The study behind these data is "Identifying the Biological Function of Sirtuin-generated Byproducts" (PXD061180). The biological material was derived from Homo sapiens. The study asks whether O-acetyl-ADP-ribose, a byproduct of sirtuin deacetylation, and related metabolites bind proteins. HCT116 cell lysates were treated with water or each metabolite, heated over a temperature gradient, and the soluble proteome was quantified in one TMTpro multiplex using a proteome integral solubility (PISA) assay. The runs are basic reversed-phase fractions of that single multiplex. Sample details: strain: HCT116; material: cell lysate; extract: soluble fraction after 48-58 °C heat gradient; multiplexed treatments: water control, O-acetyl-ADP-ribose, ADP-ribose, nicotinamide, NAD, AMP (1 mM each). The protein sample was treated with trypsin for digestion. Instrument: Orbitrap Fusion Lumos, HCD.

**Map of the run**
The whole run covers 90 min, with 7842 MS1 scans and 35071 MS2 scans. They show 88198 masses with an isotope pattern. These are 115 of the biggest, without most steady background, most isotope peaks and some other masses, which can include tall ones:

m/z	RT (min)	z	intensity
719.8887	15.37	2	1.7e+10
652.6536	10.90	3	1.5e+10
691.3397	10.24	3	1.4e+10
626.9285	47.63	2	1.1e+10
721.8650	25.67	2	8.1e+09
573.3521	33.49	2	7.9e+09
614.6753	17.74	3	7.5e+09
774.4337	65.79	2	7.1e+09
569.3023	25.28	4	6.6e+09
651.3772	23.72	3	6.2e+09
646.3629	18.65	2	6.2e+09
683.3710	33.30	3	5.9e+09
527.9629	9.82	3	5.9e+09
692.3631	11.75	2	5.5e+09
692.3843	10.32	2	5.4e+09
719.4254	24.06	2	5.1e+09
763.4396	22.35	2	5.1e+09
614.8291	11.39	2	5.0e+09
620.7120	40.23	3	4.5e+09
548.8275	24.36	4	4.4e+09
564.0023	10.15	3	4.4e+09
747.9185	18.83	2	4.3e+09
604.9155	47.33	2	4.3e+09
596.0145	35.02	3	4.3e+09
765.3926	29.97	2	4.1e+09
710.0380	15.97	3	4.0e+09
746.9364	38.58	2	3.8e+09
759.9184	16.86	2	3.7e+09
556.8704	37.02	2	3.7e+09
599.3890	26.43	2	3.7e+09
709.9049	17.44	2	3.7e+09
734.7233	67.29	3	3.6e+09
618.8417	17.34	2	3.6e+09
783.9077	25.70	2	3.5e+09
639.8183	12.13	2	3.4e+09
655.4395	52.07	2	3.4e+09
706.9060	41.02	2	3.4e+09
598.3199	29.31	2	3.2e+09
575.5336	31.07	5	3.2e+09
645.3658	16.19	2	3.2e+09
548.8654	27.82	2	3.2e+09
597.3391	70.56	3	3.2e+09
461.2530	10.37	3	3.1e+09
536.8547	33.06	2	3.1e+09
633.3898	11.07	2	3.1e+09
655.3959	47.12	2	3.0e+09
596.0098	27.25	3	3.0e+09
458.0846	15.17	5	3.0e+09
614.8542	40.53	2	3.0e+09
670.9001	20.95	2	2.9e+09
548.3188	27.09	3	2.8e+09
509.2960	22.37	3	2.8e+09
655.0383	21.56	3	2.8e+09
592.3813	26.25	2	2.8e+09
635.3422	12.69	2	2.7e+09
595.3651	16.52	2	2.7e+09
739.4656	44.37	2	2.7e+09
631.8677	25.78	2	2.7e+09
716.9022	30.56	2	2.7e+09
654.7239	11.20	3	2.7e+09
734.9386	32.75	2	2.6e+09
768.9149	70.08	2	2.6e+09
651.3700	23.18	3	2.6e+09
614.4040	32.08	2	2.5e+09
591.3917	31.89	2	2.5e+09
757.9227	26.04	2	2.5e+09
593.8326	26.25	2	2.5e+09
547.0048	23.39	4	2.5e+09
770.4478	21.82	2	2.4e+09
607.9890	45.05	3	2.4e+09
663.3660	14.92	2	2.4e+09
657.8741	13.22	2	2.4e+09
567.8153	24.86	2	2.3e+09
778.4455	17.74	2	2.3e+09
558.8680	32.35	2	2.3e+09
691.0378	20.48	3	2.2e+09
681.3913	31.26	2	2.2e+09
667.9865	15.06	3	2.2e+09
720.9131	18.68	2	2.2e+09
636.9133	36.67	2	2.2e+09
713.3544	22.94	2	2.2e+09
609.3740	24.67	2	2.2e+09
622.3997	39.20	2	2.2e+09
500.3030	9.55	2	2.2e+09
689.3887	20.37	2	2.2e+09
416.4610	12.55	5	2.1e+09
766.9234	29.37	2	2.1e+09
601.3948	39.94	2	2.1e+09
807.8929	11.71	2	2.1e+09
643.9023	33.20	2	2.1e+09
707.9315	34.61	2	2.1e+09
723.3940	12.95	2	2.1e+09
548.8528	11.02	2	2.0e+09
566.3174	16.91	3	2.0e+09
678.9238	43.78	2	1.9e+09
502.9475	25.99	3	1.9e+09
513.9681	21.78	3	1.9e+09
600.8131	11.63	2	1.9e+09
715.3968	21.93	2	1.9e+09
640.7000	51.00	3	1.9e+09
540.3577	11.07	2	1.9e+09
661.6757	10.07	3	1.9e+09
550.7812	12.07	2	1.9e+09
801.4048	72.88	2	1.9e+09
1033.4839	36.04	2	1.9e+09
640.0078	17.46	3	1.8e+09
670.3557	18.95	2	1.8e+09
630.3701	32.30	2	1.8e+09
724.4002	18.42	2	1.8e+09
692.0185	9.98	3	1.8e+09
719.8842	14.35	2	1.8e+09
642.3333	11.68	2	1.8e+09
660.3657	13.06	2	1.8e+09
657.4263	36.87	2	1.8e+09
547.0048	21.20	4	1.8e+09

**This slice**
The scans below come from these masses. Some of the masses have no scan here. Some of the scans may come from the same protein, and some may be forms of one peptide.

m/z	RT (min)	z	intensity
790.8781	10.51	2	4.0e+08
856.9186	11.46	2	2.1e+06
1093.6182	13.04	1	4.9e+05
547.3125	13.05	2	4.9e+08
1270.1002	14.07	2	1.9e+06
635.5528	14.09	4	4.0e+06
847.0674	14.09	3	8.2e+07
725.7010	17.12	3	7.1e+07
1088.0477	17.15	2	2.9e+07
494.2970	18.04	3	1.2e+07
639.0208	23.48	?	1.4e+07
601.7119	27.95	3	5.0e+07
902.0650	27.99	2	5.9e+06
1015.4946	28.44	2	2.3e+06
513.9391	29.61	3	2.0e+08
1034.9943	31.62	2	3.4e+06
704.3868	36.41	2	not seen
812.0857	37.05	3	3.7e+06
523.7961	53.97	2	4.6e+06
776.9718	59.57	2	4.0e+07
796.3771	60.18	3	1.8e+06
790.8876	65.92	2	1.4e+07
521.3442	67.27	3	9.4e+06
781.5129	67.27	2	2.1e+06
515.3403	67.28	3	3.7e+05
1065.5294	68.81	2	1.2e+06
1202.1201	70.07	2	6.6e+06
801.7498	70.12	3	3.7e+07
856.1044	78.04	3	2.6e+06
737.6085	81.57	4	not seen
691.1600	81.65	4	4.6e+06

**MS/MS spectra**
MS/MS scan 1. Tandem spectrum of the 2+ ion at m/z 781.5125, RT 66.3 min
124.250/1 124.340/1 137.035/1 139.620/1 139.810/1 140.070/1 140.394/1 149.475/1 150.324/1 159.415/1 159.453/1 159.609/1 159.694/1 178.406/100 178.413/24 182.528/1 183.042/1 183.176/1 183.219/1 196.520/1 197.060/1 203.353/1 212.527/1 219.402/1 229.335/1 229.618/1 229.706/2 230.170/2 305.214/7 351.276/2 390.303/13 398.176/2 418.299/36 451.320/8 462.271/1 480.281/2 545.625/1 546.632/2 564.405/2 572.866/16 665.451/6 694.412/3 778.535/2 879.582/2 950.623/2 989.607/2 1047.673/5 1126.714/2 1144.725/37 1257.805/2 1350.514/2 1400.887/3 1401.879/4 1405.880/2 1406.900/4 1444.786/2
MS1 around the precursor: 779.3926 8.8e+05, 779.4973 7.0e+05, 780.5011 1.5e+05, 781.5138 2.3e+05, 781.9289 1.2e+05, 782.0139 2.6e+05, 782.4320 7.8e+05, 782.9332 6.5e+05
Explained peaks:
ion	m/z
y(8)+	1144.725
b(1)+	418.299
y(8)++	572.866
a(1)+	390.303
y(1)+	451.320
whole tag	305.214
y(3)+	665.451
y(7)+	1047.673
y(8)-H2O+	1126.714
y(2)+	564.405
y(6)+	950.623
y(5)+	879.582
y(4)+	778.535
internal-PPATL	480.281
Best hit: (+304.21)-LPPATLTLK(+304.21), 0.99
Source protein: LYR motif-containing protein 2 (LYRM2, Q9NU23)

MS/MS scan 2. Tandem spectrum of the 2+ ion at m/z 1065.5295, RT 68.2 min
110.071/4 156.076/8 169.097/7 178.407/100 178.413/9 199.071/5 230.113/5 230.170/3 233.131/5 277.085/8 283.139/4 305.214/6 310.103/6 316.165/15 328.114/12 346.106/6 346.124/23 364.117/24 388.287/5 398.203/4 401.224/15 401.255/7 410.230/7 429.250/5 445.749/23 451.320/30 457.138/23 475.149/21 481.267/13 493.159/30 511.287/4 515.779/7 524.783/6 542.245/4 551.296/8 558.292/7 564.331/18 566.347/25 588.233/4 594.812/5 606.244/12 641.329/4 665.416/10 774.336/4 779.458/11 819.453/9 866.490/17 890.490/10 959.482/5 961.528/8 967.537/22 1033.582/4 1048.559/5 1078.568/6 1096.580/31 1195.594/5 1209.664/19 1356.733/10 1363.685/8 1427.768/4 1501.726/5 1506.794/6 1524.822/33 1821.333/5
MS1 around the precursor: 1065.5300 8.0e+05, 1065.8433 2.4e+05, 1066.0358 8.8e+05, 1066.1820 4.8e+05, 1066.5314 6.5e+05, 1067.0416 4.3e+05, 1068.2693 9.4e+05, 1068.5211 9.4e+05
Explained peaks:
ion	m/z
y(11)+	1524.822
y(7)+	1096.580
y(1)+	451.320
b(4)+	493.159
y(2)+	566.347
internal-SEM(+15.99)	364.117
b(3)+	346.124
y(6)+	967.537
b(4)-H2O+	475.149
y(8)+	1209.664
y(5)+	866.490
internal-PAF	316.165
b(3)-H2O+	328.114
b(5)+	606.244
y(4)+	779.458
y(9)+	1356.733
y(3)+	665.416
y(12)++	819.453
internal-EM(+15.99)	277.085
internal-PAFIE	558.292
internal-PA	169.097
internal-SEM(+15.99)-H2O	346.106
y(7)-H2O+	1078.568
whole tag	305.214
b(2)-H2O+	199.071
internal-LPAF	429.250
y(10)+	1427.768
b(5)-CH4SO+	542.245
b(5)-H2O+	588.233
b(7)+	774.336
Best hit: (+42.01)-SSEM(+15.99)LPAFIETSNVDK(+304.21), 0.99
Source protein: tRNA methyltransferase 10 homolog A (TRMT10A, Q8TBZ6)

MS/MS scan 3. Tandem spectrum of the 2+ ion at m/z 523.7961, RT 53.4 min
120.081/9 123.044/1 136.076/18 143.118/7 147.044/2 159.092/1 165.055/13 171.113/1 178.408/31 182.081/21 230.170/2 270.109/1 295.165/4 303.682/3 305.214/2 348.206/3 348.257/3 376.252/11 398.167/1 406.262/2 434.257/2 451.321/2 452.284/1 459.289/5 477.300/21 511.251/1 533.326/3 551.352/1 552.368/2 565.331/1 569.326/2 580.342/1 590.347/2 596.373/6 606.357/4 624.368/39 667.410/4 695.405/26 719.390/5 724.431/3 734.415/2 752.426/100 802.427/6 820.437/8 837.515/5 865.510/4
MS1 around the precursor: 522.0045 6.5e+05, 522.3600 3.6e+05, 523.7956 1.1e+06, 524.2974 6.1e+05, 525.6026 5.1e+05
Explained peaks:
ion	m/z
b(5)+	752.426
b(3)+	624.368
b(4)+	695.405
b(2)+	477.300
y(1)+	182.081
Y immonium	136.076
b(1)+	376.252
F immonium	120.081
internal-GL-CO	143.118
a(3)+	596.373
b(2)-H2O+	459.289
a(6)+	837.515
b(6)+	865.510
y(2)+	295.165
b(3)-H2O+	606.357
a(4)+	667.410
a(5)+	724.431
a(1)+	348.257
whole tag	305.214
b(5)-H2O+	734.415
internal-GL	171.113
Best hit: (+304.21)-ATFAGLY, 0.99
Source protein: Glutathione synthetase (GSS, P48637)

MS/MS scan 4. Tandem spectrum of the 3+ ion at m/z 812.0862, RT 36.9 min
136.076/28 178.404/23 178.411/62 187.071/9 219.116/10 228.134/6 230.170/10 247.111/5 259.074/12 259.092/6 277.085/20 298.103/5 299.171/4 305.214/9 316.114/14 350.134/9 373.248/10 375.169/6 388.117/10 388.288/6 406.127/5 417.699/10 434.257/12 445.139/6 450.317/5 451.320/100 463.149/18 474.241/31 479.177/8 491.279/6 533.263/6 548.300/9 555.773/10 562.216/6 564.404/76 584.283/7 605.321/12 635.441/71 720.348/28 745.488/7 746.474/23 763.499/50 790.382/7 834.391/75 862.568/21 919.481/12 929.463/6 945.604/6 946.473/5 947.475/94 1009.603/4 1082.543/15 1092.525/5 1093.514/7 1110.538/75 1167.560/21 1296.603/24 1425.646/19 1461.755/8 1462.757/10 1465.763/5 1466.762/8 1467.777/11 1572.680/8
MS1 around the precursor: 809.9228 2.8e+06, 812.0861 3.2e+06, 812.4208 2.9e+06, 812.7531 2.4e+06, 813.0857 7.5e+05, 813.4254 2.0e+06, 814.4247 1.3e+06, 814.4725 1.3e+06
Explained peaks:
ion	m/z
y(1)+	451.320
b(7)+	947.475
y(2)+	564.404
b(6)+	834.391
b(8)+	1110.538
y(3)+	635.441
y(4)+	763.499
Y immonium	136.076
b(5)+	720.348
b(10)+	1296.603
y(4)-NH3+	746.474
y(5)+	862.568
b(9)+	1167.560
internal-EM(+15.99)	277.085
b(11)+	1425.646
internal-GEEM(+15.99)	463.149
a(8)+	1082.543
internal-GEE	316.114
b(4)+	605.321
a(7)+	919.481
internal-EM(+15.99)-H2O	259.074
b(1)+	434.257
internal-M(+15.99)V-CO	219.116
internal-EEM(+15.99)-H2O	388.117
internal-GE	187.071
whole tag	305.214
internal-YGE	350.134
b(3)+	548.300
internal-YGEE	479.177
b(12)+	1572.680
y(4)-H2O+	745.488
b(8)-NH3+	1093.514
internal-NL	228.134
b(2)+	491.279
internal-EE	259.092
y(6)-CH4SO+	945.604
b(7)-H2O+	929.463
internal-M(+15.99)VQ	375.169
internal-EEM(+15.99)	406.127
internal-GEE-H2O	298.103
internal-M(+15.99)V	247.111
b(8)-H2O+	1092.525
internal-VQA	299.171
y(6)+	1009.603
Best hit: (+304.21)-EGGGN(+0.98)NLYGEEM(+15.99)VQALK(+304.21), 0.98
Source protein: Glutathione synthetase (GSS, P48637)

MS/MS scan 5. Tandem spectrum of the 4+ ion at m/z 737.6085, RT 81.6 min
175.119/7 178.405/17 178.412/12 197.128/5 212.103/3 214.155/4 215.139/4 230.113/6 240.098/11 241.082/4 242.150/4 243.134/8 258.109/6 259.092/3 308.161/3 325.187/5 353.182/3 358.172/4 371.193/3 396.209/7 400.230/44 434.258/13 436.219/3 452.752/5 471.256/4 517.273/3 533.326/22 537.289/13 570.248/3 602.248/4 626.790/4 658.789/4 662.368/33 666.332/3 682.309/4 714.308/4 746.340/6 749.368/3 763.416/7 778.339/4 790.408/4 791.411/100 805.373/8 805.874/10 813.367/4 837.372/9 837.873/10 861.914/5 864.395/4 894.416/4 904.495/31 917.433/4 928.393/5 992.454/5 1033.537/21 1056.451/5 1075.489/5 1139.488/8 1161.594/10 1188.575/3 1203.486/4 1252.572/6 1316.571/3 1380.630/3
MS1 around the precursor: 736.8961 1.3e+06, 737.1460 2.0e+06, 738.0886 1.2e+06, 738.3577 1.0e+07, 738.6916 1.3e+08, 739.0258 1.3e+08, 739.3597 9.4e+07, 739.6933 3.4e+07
Explained peaks:
ion	m/z
b(4)+	791.411
y(3)+	400.230
b(3)+	662.368
b(5)+	904.495
b(2)+	533.326
b(6)+	1033.537
b(1)+	434.258
y(4)+	537.289
internal-EQ-H2O	240.098
b(7)+	1161.594
y(13)++ 13C	837.873
y(13)-CH4SO++ 13C	805.874
y(13)++	837.372
y(13)-CH4SO++	805.373
internal-EL	243.134
y(9)-CH4SO+	1139.488
y(1)+	175.119
a(4)+	763.416
internal-TQ	230.113
y(10)-CH4SO+	1252.572
internal-EQ	258.109
y(8)+	1056.451
y(7)+	928.393
internal-LT-H2O	197.128
y(8)-CH4SO+	992.454
internal-TQQ	358.172
y(10)-CH4SO++	626.790
internal-QL-CO	214.155
y(10)++	658.789
y(7)-CH4SO+	864.395
y(6)+	813.367
y(9)++	602.248
y(9)+	1203.486
internal-EE-H2O	241.082
y(12)-NH3++	778.339
internal-LT	215.139
y(11)-NH3++	714.308
internal-QLTQ	471.256
internal-QL	242.150
y(9)-CH4SO++	570.248
internal-LEQ-H2O	353.182
y(5)+	666.332
y(6)-CH4SO+	749.368
internal-LEQ	371.193
internal-EE	259.092
y(11)-CH4SO+	1380.630
internal-TQ-H2O	212.103
y(10)+	1316.571
Best hit: (+304.21)-EVEELEQLTQQLM(+15.99)QDM(+15.99)EHPQR, 0.99
Source protein: Zyxin (ZYX, Q15942)

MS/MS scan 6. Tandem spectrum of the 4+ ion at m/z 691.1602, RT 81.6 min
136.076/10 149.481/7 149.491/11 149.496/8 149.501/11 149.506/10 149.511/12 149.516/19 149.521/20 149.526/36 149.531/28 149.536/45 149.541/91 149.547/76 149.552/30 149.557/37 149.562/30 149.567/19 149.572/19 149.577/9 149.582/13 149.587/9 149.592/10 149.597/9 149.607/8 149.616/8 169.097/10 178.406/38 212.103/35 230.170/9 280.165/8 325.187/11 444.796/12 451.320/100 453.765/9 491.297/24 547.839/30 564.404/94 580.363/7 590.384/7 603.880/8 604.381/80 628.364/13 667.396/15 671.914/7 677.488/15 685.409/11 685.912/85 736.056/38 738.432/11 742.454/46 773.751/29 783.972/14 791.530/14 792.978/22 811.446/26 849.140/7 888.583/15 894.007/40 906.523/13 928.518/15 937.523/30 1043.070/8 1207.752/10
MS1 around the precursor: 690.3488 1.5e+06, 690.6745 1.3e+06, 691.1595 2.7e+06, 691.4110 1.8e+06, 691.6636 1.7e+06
Explained peaks:
ion	m/z
y(1)+	451.320
y(2)+	564.404
b(6)++	685.912
b(5)++	604.381
b(7)++	742.454
b(10)++	894.007
internal-PN	212.103
b(11)++	937.523
b(4)++	547.839
b(3)++	491.297
b(8)++	792.978
y(3)+	677.488
b(11)-H2O++	928.518
y(5)+	888.583
b(8)-H2O++	783.972
y(4)+	791.530
y(5)++	444.796
internal-PNI	325.187
Y immonium	136.076
b(5)+	1207.752
b(13)++	1043.070
Best hit: (+304.21)-K(+304.21)EDLIYLTSDSPNILK(+304.21), 0.99
Source protein: tRNA methyltransferase 10 homolog A (TRMT10A, Q8TBZ6)

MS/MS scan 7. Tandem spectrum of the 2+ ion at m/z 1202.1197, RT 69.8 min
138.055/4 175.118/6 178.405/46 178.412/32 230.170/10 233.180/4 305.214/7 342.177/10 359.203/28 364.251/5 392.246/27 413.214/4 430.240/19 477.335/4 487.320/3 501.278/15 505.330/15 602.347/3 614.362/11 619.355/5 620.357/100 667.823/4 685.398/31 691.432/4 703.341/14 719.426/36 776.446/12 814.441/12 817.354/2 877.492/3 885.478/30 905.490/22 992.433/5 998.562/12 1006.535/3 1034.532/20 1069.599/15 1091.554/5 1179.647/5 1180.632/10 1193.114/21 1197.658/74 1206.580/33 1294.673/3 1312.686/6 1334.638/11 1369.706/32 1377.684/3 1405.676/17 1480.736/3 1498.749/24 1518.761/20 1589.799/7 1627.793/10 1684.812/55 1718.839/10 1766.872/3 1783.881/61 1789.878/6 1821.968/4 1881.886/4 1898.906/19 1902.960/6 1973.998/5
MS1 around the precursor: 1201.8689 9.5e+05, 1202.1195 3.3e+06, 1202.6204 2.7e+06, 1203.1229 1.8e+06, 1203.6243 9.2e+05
Explained peaks:
ion	m/z
b(3)+	620.357
y(12)+	1197.658
y(18)+	1783.881
y(17)+	1684.812
b(4)+	719.426
b(9)+	1206.580
y(14)+	1369.706
y(7)+	685.398
y(9)+	885.478
y(3)+	359.203
b(1)+	392.246
y(15)+	1498.749
b(6)+	905.490
precursor-H2O++	1193.114
b(7)+	1034.532
b(12)+	1518.761
y(19)+	1898.906
y(4)+	430.240
b(11)+	1405.676
b(2)+	505.330
y(11)+	1069.599
y(5)+	501.278
y(8)+	814.441
b(5)+	776.446
y(10)+	998.562
b(10)+	1334.638
y(6)+	614.362
y(3)-NH3+	342.177
y(12)-NH3+	1180.632
y(16)+	1627.793
b(14)+	1718.839
b(13)+	1589.799
whole tag	305.214
y(13)+	1312.686
b(16)+	1902.960
y(1)+	175.118
b(15)+	1789.878
b(17)+	1973.998
y(12)-H2O+	1179.647
b(8)+	1091.554
a(1)+	364.251
y(4)-NH3+	413.214
y(19)-NH3+	1881.886
a(4)+	691.432
a(2)+	477.335
b(2)-H2O+	487.320
a(6)+	877.492
a(11)+	1377.684
a(7)+	1006.535
y(15)-H2O+	1480.736
y(13)-H2O+	1294.673
b(3)-H2O+	602.347
Best hit: (+304.21)-SLDVGEEGDQAIAEALAAPSR, 0.99
Source protein: Glutathione synthetase (GSS, P48637)

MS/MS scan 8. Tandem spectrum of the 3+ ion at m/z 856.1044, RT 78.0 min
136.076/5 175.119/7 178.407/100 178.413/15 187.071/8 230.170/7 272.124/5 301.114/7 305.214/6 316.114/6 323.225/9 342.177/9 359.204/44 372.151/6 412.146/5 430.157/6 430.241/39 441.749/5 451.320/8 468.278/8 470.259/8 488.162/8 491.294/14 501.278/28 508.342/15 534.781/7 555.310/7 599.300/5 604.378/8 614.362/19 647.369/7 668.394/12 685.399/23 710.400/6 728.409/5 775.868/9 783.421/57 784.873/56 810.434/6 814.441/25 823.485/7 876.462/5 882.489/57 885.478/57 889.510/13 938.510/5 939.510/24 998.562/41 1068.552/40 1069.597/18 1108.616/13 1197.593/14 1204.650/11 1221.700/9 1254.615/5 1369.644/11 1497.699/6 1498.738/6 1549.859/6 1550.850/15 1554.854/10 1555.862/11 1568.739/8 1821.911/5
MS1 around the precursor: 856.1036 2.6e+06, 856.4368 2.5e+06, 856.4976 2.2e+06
Relative to scan 7, this peptide measures about 163.07 Da heavier. Shared peaks include scan 7's y(5)+, y(6)+, y(7)+, y(8)+, y(9)+, y(10)+, y(11)+ and y(15)+. Shifted by that mass: scan 7's b(1)+ to 555.310 (b(2)+ here), b(2)+ to 668.394 (b(3)+ here), b(3)+ to 783.421 (b(4)+ here), b(4)+ to 882.489 (b(5)+ here), b(5)+ to 939.510 (b(6)+ here).
Explained peaks:
ion	m/z
b(5)+	882.489
y(9)+	885.478
b(4)+	783.421
y(3)+	359.204
y(10)+	998.562
b(7)+	1068.552
y(4)+	430.241
y(5)+	501.278
y(8)+	814.441
b(6)+	939.510
y(7)+	685.399
y(6)+	614.362
y(11)+	1069.597
b(8)+	1197.593
b(3)+	668.394
b(10)+	1369.644
y(3)-NH3+	342.177
internal-GE	187.071
b(1)+	468.278
b(12)+	1568.739
y(1)+	175.119
internal-GDQ	301.114
b(2)+	555.310
internal-EGDQ	430.157
whole tag	305.214
b(11)+	1497.699
internal-GEE	316.114
internal-GDQA	372.151
y(15)+	1498.738
b(9)+	1254.615
Y immonium	136.076
internal-DVG	272.124
Best hit: (+304.21)-YSLDVGEEGDQAIAEALAAPSR, 0.99
Source protein: Glutathione synthetase (GSS, P48637)

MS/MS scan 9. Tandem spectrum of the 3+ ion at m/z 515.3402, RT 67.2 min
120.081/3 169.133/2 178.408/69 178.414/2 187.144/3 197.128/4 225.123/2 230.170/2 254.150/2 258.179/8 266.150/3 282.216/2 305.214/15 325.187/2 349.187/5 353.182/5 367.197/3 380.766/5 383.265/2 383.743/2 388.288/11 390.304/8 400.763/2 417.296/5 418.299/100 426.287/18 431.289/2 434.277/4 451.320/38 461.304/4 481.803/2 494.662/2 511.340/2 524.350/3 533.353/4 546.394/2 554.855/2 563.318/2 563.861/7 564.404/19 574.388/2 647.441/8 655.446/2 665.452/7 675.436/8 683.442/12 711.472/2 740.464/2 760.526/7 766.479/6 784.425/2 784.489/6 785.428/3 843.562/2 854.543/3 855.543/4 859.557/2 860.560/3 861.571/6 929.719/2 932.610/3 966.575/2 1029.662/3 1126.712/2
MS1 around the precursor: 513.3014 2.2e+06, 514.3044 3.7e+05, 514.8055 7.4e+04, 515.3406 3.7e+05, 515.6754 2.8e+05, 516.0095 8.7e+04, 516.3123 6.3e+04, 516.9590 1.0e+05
Against scan 1, the neutral mass is about 18.01 Da lighter. Shared peaks include scan 1's b(1)+, y(1)+ and y(2)+. Moved by the same mass: scan 1's y(3)+ to 647.441, y(4)+ to 760.526, y(5)+ to 861.571, y(6)+ to 932.610, y(7)+ to 1029.662.
Explained peaks:
ion	m/z
b(1)+	418.299
y(1)+	451.320
y(2)+	564.404
whole tag	305.214
b(4)+	683.442
a(1)+	390.304
y(3)+	647.441
y(4)+	760.526
y(8)++	563.861
y(5)+	861.571
b(5)-H2O+	766.479
b(5)+	784.489
y(4)++	380.766
internal-LT(-18.01)	197.128
internal-PPAT	367.197
y(6)+	932.610
internal-PPA	266.150
y(7)+	1029.662
y(2)-H2O+	546.394
y(5)-H2O+	843.562
y(8)-H2O++	554.855
internal-LT(-18.01)-CO	169.133
a(4)+	655.446
y(5)++	431.289
internal-PPATLT(-18.01)	563.318
y(8)+	1126.712
Best hit: (+304.21)-LPPATLT(-18.01)LK(+304.21), 0.65 / (+304.21)-LPPAT(-18.01)LTLK(+304.21), 0.10
Localization is not certain.
Source protein: LYR motif-containing protein 2 (LYRM2, Q9NU23), if the peptide is right

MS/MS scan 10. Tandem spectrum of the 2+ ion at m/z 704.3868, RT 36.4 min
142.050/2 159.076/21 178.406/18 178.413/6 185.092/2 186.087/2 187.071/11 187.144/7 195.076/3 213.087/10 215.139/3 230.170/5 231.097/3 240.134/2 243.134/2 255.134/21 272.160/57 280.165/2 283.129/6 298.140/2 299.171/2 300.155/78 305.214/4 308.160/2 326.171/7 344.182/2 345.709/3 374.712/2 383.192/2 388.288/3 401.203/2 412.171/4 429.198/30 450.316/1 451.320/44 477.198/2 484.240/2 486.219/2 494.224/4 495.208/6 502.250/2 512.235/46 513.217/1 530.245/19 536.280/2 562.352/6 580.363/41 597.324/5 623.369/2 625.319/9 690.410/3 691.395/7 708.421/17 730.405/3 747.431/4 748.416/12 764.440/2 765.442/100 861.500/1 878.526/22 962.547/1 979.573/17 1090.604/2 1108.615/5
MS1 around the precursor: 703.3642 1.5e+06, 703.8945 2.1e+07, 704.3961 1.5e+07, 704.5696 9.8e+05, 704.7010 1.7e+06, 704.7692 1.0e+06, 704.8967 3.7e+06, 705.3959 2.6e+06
Explained peaks: none
Best hit: no peptide assigned

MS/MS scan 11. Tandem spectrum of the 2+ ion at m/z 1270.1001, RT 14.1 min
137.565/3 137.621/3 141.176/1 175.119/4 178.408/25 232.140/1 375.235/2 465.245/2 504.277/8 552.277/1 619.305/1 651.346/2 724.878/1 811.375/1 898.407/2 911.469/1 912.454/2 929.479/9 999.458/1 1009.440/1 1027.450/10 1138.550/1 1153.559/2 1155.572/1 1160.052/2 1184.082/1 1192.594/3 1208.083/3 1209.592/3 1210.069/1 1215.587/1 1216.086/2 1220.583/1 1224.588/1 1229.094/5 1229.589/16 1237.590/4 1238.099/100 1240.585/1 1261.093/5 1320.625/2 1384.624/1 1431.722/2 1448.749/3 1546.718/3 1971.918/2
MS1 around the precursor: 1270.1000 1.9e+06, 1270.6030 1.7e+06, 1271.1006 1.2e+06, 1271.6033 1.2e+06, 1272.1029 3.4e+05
Explained peaks:
ion	m/z
precursor-CH4SO++	1238.099
b(6)+	1027.450
y(8)+	929.479
y(4)+	504.277
precursor-H2O++	1261.093
b(8)+	1237.590
y(1)+	175.119
a(8)+	1209.592
b(11)-CH4SO+	1546.718
y(13)-CH4SO+	1448.749
b(15)-CH4SO+	1971.918
y(3)+	375.235
b(5)+	898.407
b(1)+	465.245
b(9)-CH4SO+	1320.625
y(8)-NH3+	912.454
b(3)+	651.346
b(4)+	811.375
b(2)+	552.277
y(5)+	619.305
b(9)+	1384.624
y(10)+	1155.572
y(10)-NH3+	1138.550
a(6)+	999.458
b(6)-H2O+	1009.440
y(8)-H2O+	911.469
Best hit: (+304.21)-C(+57.02)SVC(+57.02)SEPIM(+15.99)PEPGRDETVR, 0.99
Source protein: Zyxin (ZYX, Q15942)

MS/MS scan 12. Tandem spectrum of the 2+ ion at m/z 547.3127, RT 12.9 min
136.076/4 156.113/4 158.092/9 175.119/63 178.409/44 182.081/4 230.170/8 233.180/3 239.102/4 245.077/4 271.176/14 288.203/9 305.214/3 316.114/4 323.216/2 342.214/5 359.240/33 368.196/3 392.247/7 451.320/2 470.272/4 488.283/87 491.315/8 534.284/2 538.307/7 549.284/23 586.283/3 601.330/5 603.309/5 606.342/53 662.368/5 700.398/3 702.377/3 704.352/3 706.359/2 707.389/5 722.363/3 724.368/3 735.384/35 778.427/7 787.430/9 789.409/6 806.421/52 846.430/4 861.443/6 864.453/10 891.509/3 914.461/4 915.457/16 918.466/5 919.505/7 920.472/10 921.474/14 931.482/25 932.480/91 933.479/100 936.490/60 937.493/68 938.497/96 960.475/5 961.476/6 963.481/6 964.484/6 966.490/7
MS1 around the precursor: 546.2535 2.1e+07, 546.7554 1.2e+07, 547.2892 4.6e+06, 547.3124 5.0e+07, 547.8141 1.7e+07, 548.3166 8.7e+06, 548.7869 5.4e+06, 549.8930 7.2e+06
Explained peaks:
ion	m/z
y(4)+	488.283
y(1)+	175.119
b(3)+	606.342
b(5)+	806.421
b(4)+	735.384
y(3)+	359.240
y(2)-NH3+	271.176
y(2)+	288.203
y(1)-NH3+	158.092
b(2)+	491.315
b(6)+	919.505
b(1)+	392.247
precursor-H2O++	538.307
a(5)+	778.427
a(4)+	707.389
y(5)+	603.309
y(3)-NH3+	342.214
y(4)-H2O+	470.272
internal-DEA	316.114
y(6)+	702.377
whole tag	305.214
y(5)-NH3+	586.283
a(6)+	891.509
Best hit: (+304.21)-SVDEALR, 0.99
Source protein: Peroxiredoxin-2 (PRDX2, P32119) (or a close relative)

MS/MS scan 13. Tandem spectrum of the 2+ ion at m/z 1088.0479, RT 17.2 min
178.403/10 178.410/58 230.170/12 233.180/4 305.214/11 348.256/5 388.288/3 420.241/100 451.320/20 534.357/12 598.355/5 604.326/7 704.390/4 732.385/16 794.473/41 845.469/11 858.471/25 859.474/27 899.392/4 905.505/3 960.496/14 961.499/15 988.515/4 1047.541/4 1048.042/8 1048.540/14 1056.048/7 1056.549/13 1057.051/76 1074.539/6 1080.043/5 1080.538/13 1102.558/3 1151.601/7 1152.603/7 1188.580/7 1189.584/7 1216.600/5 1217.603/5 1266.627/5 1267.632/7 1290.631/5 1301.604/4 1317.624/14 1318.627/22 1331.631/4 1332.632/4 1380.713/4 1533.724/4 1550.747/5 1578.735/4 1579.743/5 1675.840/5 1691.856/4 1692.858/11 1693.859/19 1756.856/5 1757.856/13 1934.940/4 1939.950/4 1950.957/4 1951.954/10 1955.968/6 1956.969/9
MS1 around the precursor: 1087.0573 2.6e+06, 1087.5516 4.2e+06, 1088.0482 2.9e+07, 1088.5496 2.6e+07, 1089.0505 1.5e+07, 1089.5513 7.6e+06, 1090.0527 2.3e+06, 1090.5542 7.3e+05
Explained peaks:
ion	m/z
b(1)+	420.241
y(4)-CH4SO+	794.473
y(4)+ 13C	859.474
y(4)+	858.471
b(9)+ 13C	1318.627
y(1)+	451.320
b(4)+	732.385
b(6)+ 13C	961.499
b(9)+	1317.624
b(6)+	960.496
precursor-CH4SO++ 13C	1056.549
y(2)-CH4SO+	534.357
b(5)+	845.469
whole tag	305.214
b(3)+	604.326
b(8)+ 13C	1189.584
precursor-CH4SO++	1056.048
y(7)-CH4SO+ 13C	1152.603
y(8)-CH4SO+ 13C	1267.632
y(7)-CH4SO+	1151.601
b(8)+	1188.580
b(7)+	1074.539
y(2)+	598.355
y(8)-CH4SO+	1266.627
y(12)-CH4SO+	1691.856
a(4)+	704.390
Best hit: (+304.21)-DPSQIDNNEPYM(+15.99)K(+304.21), 0.99
Source protein: Eukaryotic translation initiation factor 3 subunit I (EIF3I, Q13347)

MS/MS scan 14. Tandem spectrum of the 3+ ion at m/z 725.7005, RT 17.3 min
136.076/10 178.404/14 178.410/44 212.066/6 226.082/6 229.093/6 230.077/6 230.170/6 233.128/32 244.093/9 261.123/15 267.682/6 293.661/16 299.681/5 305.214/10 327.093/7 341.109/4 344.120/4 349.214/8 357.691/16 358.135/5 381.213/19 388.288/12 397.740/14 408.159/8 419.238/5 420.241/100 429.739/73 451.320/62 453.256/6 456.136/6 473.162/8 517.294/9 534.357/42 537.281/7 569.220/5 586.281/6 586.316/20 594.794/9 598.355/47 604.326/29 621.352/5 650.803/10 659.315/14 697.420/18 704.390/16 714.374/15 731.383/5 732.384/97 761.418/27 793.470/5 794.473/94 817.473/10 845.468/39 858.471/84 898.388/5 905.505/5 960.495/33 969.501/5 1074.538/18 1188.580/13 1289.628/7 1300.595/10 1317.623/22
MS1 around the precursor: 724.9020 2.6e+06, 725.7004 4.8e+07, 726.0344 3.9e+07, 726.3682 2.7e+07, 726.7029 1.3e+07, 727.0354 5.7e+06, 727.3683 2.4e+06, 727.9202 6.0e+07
Same neutral mass as scan 13, in a different charge state and at about the same time. Recurring here: scan 13's b(5)+, b(6)+, b(7)+, b(8)+, b(9)+, y(1)+, y(2)+ and y(4)+.
Explained peaks:
ion	m/z
b(1)+	420.241
b(4)+	732.384
y(4)-CH4SO+	794.473
y(4)+	858.471
y(4)++	429.739
y(1)+	451.320
y(2)+	598.355
y(2)-CH4SO+	534.357
b(5)+	845.468
b(6)+	960.495
internal-PY-CO	233.128
b(3)+	604.326
y(3)+	761.418
b(9)+	1317.623
b(3)-H2O+	586.316
y(3)++	381.213
y(3)-CH4SO+	697.420
b(7)+	1074.538
a(4)+	704.390
internal-PY	261.123
b(4)-H2O+	714.374
y(4)-CH4SO++	397.740
b(8)+	1188.580
Y immonium	136.076
a(5)+	817.473
whole tag	305.214
b(9)-NH3+	1300.595
b(2)+	517.294
internal-NE	244.093
internal-PYM(+15.99)	408.159
y(3)-CH4SO++	349.214
internal-DNNE	473.162
a(9)+	1289.628
internal-NN	229.093
y(2)-CH4SO++	267.682
internal-NE-H2O	226.082
internal-DN	230.077
internal-NNE	358.135
y(5)-H2O+	969.501
y(2)++	299.681
internal-DNN	344.120
Best hit: (+304.21)-DPSQIDNNEPYM(+15.99)K(+304.21), 0.99
Source protein: Eukaryotic translation initiation factor 3 subunit I (EIF3I, Q13347)

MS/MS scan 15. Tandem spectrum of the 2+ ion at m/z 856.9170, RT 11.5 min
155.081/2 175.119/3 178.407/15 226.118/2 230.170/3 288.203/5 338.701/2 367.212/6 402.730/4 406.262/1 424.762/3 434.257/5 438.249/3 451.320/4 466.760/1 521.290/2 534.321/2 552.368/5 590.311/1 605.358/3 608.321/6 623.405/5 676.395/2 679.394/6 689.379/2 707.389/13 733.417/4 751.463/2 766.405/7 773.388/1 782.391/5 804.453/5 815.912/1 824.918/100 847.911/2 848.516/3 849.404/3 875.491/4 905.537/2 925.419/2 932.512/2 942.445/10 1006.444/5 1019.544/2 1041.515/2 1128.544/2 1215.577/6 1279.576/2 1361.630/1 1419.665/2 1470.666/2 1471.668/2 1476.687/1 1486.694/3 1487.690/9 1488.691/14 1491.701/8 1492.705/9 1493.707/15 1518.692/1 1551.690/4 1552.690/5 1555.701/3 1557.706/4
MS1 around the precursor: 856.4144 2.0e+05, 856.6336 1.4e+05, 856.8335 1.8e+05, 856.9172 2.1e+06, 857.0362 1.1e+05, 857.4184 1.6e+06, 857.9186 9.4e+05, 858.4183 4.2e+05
Explained peaks:
ion	m/z
precursor-CH4SO++	824.918
b(4)+	707.389
y(8)-CH4SO+	942.445
a(4)+	679.394
y(11)-CH4SO+	1215.577
b(3)+	608.321
b(1)+	434.257
y(2)+	288.203
y(8)+	1006.444
y(1)+	175.119
y(11)+	1279.576
b(4)-H2O+	689.379
b(2)+	521.290
y(9)-CH4SO+	1041.515
precursor-H2O++	847.911
y(10)-CH4SO+	1128.544
b(3)-H2O+	590.311
b(10)-CH4SO+	1361.630
a(1)+	406.262
Best hit: (+304.21)-ESSVPM(+15.99)C(+57.02)QGELR, 0.90
Source protein: Prolyl 3-hydroxylase OGFOD1 (OGFOD1, Q8N543)

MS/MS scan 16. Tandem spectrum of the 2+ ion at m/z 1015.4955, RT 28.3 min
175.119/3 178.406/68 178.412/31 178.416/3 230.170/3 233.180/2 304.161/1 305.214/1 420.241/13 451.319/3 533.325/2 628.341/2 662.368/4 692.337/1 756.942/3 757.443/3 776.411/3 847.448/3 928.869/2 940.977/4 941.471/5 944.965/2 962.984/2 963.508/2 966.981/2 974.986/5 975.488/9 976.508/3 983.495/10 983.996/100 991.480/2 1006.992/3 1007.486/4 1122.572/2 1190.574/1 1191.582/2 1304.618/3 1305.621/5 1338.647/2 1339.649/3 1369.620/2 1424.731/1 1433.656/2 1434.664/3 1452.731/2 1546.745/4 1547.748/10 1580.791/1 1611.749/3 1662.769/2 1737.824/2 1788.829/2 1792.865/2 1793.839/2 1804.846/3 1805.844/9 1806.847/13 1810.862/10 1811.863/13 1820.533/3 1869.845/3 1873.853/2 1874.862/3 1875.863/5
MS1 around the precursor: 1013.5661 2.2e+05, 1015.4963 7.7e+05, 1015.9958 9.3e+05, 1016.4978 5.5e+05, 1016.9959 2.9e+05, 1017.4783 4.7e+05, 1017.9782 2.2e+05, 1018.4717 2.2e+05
Explained peaks:
ion	m/z
b(1)+	420.241
precursor-CH4SO++	983.495
b(3)+	662.368
y(13)-CH4SO+	1546.745
y(1)+	175.119
b(5)+	847.448
b(4)+	776.411
y(11)-CH4SO+	1304.618
b(9)+ 13C	1339.649
y(5)-CH4SO+	628.341
b(2)+	533.325
b(7)+	1122.572
b(9)+	1338.647
y(8)-CH4SO+	991.480
y(10)-CH4SO+ 13C	1191.582
y(12)-CH4SO+	1433.656
whole tag	305.214
y(2)+	304.161
y(5)+	692.337
y(10)-CH4SO+	1190.574
Best hit: (+304.21)-DLENAQFSEIQM(+15.99)ER, 0.90
Source protein: Thiol S-methyltransferase TMT1B (TMT1B, Q6UX53)

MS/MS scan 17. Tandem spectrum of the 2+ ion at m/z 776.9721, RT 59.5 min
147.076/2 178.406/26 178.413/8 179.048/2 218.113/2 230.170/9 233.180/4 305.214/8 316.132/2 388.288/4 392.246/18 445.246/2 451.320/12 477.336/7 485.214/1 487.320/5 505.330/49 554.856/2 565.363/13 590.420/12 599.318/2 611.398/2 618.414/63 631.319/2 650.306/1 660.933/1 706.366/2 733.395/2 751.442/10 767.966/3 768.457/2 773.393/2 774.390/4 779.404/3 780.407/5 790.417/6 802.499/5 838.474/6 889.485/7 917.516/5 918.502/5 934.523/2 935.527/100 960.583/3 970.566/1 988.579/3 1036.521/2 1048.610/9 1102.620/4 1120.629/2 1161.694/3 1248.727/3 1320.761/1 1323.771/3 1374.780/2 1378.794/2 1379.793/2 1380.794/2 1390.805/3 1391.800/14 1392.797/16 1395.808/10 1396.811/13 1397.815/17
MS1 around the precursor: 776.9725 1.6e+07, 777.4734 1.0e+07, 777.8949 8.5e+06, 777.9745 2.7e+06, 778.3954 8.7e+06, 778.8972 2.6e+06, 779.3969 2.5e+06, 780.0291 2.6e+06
Explained peaks:
ion	m/z
y(5)+	935.527
b(3)+	618.414
b(2)+	505.330
b(1)+	392.246
y(2)+	565.363
a(3)+	590.420
y(1)+	451.320
y(3)+	751.442
y(6)+	1048.610
whole tag	305.214
a(2)+	477.336
y(4)+	838.474
y(5)-NH3+	918.502
b(2)-H2O+	487.320
y(5)-H2O+	917.516
b(5)+	802.499
b(7)+	1102.620
y(7)+	1161.694
precursor-H2O++	767.966
a(6)+	960.583
b(6)+	988.579
precursor-NH3++	768.457
internal-PSWN	485.214
b(6)-H2O+	970.566
Best hit: (+304.21)-SLIPSWNK(+304.21), 0.99
Source protein: Prolyl 3-hydroxylase OGFOD1 (OGFOD1, Q8N543)

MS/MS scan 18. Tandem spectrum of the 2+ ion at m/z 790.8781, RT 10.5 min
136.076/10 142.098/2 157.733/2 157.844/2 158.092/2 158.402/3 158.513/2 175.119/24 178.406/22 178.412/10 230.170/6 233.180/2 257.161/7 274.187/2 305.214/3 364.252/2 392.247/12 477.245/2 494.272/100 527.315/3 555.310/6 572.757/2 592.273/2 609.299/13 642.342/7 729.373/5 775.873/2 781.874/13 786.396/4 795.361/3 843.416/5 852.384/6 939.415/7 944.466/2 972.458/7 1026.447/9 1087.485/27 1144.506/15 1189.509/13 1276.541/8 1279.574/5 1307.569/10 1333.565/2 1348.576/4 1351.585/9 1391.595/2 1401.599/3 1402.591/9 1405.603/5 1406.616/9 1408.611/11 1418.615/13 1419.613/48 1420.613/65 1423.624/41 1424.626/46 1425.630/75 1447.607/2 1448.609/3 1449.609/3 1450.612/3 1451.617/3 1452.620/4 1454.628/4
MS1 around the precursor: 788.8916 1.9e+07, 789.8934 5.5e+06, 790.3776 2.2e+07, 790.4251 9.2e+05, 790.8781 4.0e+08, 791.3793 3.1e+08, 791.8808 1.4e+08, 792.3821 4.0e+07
Explained peaks:
ion	m/z
y(4)+	494.272
b(8)+	1087.485
y(1)+	175.119
b(9)+	1144.506
y(11)+	1189.509
y(5)+	609.299
precursor-H2O++	781.874
b(1)+	392.247
b(10)+	1307.569
Y immonium	136.076
y(10)+	1026.447
y(2)-NH3+	257.161
b(7)+	972.458
b(3)+	642.342
y(9)+	939.415
b(2)+	555.310
y(8)+	852.384
b(6)+	843.416
a(10)+	1279.574
b(4)+	729.373
b(5)+	786.396
whole tag	305.214
a(2)+	527.315
y(7)+	795.361
y(1)-NH3+	158.092
y(2)+	274.187
a(1)+	364.252
y(4)-NH3+	477.245
y(5)-NH3+	592.273
a(7)+	944.466
Best hit: (+304.21)-SYSSGGEDGYVR, 0.99
Source protein: Eukaryotic translation initiation factor 3 subunit I (EIF3I, Q13347)

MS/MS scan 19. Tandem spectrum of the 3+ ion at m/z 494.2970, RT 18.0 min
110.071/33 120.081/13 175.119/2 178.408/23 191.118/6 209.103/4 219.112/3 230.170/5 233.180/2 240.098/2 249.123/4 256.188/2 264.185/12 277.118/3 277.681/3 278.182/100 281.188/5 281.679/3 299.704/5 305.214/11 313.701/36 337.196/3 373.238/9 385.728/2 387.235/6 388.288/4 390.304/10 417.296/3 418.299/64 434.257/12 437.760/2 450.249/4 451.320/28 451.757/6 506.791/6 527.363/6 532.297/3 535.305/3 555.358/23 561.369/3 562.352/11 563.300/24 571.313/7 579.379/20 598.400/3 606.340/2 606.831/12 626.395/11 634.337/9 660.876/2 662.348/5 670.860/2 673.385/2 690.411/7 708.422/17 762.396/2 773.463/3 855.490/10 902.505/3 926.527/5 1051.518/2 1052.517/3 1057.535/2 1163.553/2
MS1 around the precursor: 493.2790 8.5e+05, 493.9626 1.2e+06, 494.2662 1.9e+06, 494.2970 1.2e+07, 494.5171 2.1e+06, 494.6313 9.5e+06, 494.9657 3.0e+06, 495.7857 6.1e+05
Explained peaks:
ion	m/z
b(2)++	278.182
b(1)+	418.299
b(3)++	313.701
H immonium	110.071
y(1)+	451.320
b(2)+	555.358
y(2)+	579.379
y(3)+	708.422
F immonium	120.081
b(3)+	626.395
y(2)-NH3+	562.352
whole tag	305.214
a(1)+	390.304
y(4)+	855.490
y(3)-H2O+	690.411
internal-AF-CO	191.118
b(4)++	387.235
a(2)+	527.363
b(5)++	451.757
y(5)+	926.527
internal-FE-CO	249.123
internal-HA	209.103
y(2)-NH3++	281.679
b(5)+	902.505
internal-FE	277.118
internal-AF	219.112
y(6)++	532.297
a(3)+	598.400
b(4)+	773.463
y(2)-H2O+	561.369
Best hit: (+304.21)-IHAFEQK(+304.21), 0.99
Source protein: BolA-like protein 2 (BOLA2, Q9H3K6)

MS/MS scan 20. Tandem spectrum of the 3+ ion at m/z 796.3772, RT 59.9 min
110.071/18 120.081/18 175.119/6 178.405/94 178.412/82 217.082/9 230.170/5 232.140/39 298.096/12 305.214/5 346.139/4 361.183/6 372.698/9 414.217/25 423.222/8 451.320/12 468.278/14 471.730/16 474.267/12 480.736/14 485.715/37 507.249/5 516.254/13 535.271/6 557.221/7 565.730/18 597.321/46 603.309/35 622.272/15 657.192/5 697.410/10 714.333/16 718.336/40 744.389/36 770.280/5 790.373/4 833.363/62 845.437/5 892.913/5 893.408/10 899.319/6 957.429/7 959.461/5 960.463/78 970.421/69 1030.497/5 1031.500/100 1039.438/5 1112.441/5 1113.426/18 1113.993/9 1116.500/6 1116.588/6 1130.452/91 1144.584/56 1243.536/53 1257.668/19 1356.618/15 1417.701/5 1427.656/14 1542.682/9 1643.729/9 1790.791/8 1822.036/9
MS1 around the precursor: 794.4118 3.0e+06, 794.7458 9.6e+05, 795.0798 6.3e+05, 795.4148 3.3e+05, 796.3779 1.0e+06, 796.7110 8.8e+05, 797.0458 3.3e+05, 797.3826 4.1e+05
Explained peaks:
ion	m/z
b(6)+	1031.500
y(9)+	1130.452
b(5)+	960.463
y(8)+	970.421
y(7)+	833.363
b(7)+	1144.584
y(10)+	1243.536
b(2)+	597.321
y(6)+	718.336
y(2)+	232.140
y(8)++	485.715
b(3)+	744.389
y(5)+	603.309
b(8)+	1257.668
F immonium	120.081
H immonium	110.071
y(9)++	565.730
y(9)-NH3+	1113.426
y(12)++	714.333
y(11)+	1356.618
y(10)++	622.272
y(12)+	1427.656
b(1)+	468.278
y(4)+	474.267
internal-C(+57.02)H	298.096
b(12)++ 13C	893.408
internal-TD	217.082
y(14)+	1643.729
y(13)+	1542.682
y(15)+	1790.791
b(13)++	957.429
y(9)-NH3++	557.221
y(1)+	175.119
y(3)+	361.183
a(7)+	1116.588
b(4)+	845.437
y(9)-H2O+	1112.441
b(12)++	892.913
whole tag	305.214
b(9)+	1417.701
precursor-H2O+++	790.373
Best hit: (+304.21)-YEFTDALLC(+57.02)HDDELEGR, 0.99
Source protein: Prolyl 3-hydroxylase OGFOD1 (OGFOD1, Q8N543)

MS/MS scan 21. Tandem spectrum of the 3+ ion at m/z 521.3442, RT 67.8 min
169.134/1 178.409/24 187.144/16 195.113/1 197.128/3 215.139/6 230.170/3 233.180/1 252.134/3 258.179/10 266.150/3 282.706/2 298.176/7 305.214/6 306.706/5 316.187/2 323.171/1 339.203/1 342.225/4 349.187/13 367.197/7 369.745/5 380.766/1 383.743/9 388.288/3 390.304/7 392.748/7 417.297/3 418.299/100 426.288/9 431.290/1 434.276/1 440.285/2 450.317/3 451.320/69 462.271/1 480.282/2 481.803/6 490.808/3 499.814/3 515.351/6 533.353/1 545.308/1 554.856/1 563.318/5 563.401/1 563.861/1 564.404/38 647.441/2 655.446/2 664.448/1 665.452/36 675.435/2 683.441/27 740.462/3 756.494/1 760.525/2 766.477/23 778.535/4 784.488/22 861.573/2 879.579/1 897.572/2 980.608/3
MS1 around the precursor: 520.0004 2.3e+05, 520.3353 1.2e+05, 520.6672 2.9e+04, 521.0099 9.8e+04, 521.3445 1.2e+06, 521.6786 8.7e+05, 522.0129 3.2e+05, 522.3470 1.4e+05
The same neutral mass as scan 1, in a different charge state, but 2 min later. Shared peaks include that scan's b(1)+, y(1)+, y(2)+, y(3)+, y(4)+ and y(5)+.
Explained peaks:
ion	m/z
b(1)+	418.299
y(1)+	451.320
y(2)+	564.404
y(3)+	665.452
b(4)+	683.441
b(5)-H2O+	766.477
b(5)+	784.488
internal-TL-CO	187.144
internal-TLT-H2O	298.176
internal-PPAT	367.197
a(1)+	390.304
b(2)+	515.351
internal-TL	215.139
whole tag	305.214
y(4)+	778.535
internal-TL-H2O	197.128
b(7)-H2O+	980.608
internal-PPA	266.150
a(4)+	655.446
y(2)++	282.706
y(3)-H2O+	647.441
internal-TLT	316.187
y(5)-H2O+	861.573
y(4)-H2O+	760.525
b(6)+	897.572
internal-PPATL	480.282
y(5)-H2O++	431.290
y(5)+	879.579
y(8)-H2O++	563.861
a(5)+	756.494
y(4)-H2O++	380.766
internal-PP	195.113
Best hit: (+304.21)-LPPATLTLK(+304.21), 0.99
Source protein: LYR motif-containing protein 2 (LYRM2, Q9NU23)

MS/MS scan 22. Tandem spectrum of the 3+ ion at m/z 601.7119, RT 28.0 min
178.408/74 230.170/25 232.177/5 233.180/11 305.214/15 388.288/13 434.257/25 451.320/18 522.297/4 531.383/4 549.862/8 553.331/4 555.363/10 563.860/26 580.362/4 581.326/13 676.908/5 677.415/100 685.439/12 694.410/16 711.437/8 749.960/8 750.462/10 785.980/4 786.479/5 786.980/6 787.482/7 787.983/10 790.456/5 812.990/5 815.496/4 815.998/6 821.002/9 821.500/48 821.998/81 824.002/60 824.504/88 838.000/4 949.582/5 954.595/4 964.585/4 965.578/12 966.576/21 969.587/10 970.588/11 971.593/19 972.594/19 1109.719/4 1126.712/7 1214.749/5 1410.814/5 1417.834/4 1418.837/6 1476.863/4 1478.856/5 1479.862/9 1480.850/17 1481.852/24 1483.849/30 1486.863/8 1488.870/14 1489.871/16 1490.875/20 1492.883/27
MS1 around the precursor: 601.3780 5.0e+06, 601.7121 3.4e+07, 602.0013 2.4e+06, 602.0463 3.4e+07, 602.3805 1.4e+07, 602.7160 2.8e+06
Explained peaks:
ion	m/z
y(3)+	677.415
b(4)++	563.860
b(1)+	434.257
y(1)+	451.320
b(3)+	694.410
whole tag	305.214
b(2)+	581.326
y(6)++	685.439
y(4)++	555.363
b(4)+	1126.712
b(6)++	676.908
y(2)+	580.362
y(4)+	1109.719
a(2)+	553.331
Best hit: (+304.21)-EFLK(+304.21)PEK(+304.21), 0.99
Source protein: Prolyl 3-hydroxylase OGFOD1 (OGFOD1, Q8N543)

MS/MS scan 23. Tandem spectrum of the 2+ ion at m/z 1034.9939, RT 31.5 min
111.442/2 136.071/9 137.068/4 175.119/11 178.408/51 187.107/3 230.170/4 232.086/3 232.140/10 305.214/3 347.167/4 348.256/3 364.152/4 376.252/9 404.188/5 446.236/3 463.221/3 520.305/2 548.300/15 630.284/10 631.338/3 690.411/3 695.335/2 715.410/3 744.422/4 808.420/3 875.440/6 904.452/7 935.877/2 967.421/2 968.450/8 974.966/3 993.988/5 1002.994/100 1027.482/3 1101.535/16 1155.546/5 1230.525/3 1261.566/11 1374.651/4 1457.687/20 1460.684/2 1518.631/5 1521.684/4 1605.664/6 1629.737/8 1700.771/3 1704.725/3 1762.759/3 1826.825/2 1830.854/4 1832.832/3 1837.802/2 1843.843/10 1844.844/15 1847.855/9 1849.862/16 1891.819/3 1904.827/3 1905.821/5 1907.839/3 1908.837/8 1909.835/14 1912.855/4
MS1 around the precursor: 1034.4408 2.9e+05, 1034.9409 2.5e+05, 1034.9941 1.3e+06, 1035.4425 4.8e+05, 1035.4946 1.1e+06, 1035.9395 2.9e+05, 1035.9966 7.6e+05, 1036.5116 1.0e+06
Explained peaks:
ion	m/z
precursor-CH4SO++	1002.994
y(13)-CH4SO+	1457.687
y(10)+	1101.535
b(3)+	548.300
y(1)+	175.119
y(11)+	1261.566
b(1)+	376.252
y(15)-CH4SO+	1629.737
b(6)+	968.450
b(6)-CH4SO+	904.452
y(8)+	875.440
y(13)+	1521.684
y(3)+	347.167
y(12)+	1374.651
b(5)-CH4SO+	744.422
y(7)+	715.410
b(4)-CH4SO+	631.338
b(5)+	808.420
y(4)+	446.236
whole tag	305.214
a(1)+	348.256
b(4)+	695.335
b(11)-CH4SO+	1460.684
a(3)+	520.305
Best hit: (+304.21)-AGDM(+15.99)IC(+57.02)PEC(+57.02)GLVVGDR, 0.99
Source protein: Transcription initiation factor IIB (GTF2B, Q00403)

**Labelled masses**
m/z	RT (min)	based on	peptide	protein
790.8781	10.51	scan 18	(+304.21)-SYSSGGEDGYVR	EIF3I
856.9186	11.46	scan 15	(+304.21)-ESSVPM(+15.99)C(+57.02)QGELR	OGFOD1
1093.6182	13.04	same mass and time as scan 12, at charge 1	(+304.21)-SVDEALR	PRDX2 (or a close relative)
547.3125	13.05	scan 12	(+304.21)-SVDEALR	PRDX2 (or a close relative)
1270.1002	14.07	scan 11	(+304.21)-C(+57.02)SVC(+57.02)SEPIM(+15.99)PEPGRDETVR	ZYX
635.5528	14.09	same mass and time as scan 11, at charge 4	(+304.21)-C(+57.02)SVC(+57.02)SEPIM(+15.99)PEPGRDETVR	ZYX
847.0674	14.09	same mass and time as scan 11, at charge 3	(+304.21)-C(+57.02)SVC(+57.02)SEPIM(+15.99)PEPGRDETVR	ZYX
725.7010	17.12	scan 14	(+304.21)-DPSQIDNNEPYM(+15.99)K(+304.21)	EIF3I
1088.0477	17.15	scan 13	(+304.21)-DPSQIDNNEPYM(+15.99)K(+304.21)	EIF3I
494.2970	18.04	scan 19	(+304.21)-IHAFEQK(+304.21)	BOLA2
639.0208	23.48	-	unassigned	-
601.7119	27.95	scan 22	(+304.21)-EFLK(+304.21)PEK(+304.21)	OGFOD1
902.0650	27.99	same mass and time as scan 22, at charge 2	(+304.21)-EFLK(+304.21)PEK(+304.21)	OGFOD1
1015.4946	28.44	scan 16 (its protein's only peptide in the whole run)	(+304.21)-DLENAQFSEIQM(+15.99)ER	TMT1B (rests on one peptide)
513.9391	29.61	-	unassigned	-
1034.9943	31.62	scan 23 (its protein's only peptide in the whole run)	(+304.21)-AGDM(+15.99)IC(+57.02)PEC(+57.02)GLVVGDR	GTF2B (rests on one peptide)
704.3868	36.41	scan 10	unassigned	-
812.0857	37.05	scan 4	(+304.21)-EGGGN(+0.98)NLYGEEM(+15.99)VQALK(+304.21)	GSS
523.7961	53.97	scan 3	(+304.21)-ATFAGLY	GSS
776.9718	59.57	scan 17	(+304.21)-SLIPSWNK(+304.21)	OGFOD1
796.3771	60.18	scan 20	(+304.21)-YEFTDALLC(+57.02)HDDELEGR	OGFOD1
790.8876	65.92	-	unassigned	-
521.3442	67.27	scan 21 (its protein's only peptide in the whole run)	(+304.21)-LPPATLTLK(+304.21)	LYRM2 (rests on one peptide)
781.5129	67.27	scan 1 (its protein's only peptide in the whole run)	(+304.21)-LPPATLTLK(+304.21)	LYRM2 (rests on one peptide)
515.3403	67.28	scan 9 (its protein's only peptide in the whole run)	(+304.21)-LPPATLT(-18.01)LK(+304.21) (uncertain)	LYRM2, if the peptide is right (rests on one peptide)
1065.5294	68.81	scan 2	(+42.01)-SSEM(+15.99)LPAFIETSNVDK(+304.21)	TRMT10A
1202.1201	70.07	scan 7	(+304.21)-SLDVGEEGDQAIAEALAAPSR	GSS
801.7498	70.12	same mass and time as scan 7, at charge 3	(+304.21)-SLDVGEEGDQAIAEALAAPSR	GSS
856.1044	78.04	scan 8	(+304.21)-YSLDVGEEGDQAIAEALAAPSR	GSS
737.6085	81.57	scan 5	(+304.21)-EVEELEQLTQQLM(+15.99)QDM(+15.99)EHPQR	ZYX
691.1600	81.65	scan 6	(+304.21)-K(+304.21)EDLIYLTSDSPNILK(+304.21)	TRMT10A

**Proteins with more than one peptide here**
- Scans 2 and 6: 2 peptides of tRNA methyltransferase 10 homolog A (TRMT10A, Q8TBZ6). These scans cover residues 2-17 and 180-195 of its 339 residues.
- Scans 3, 4, 7 and 8: 4 peptides of Glutathione synthetase (GSS, P48637). These scans cover residues 333-360 and 368-384 of its 474 residues.
- Scans 5 and 11: 2 peptides of Zyxin (ZYX, Q15942). These scans cover residues 355-375 and 504-522 of its 572 residues.
- Scans 13, 14 and 18: 2 peptides of Eukaryotic translation initiation factor 3 subunit I (EIF3I, Q13347). These scans cover residues 129-141 and 299-310 of its 325 residues.
- Scans 15, 17, 20 and 22: 4 peptides of Prolyl 3-hydroxylase OGFOD1 (OGFOD1, Q8N543). These scans cover residues 146-162, 199-206, 297-303 and 429-440 of its 542 residues.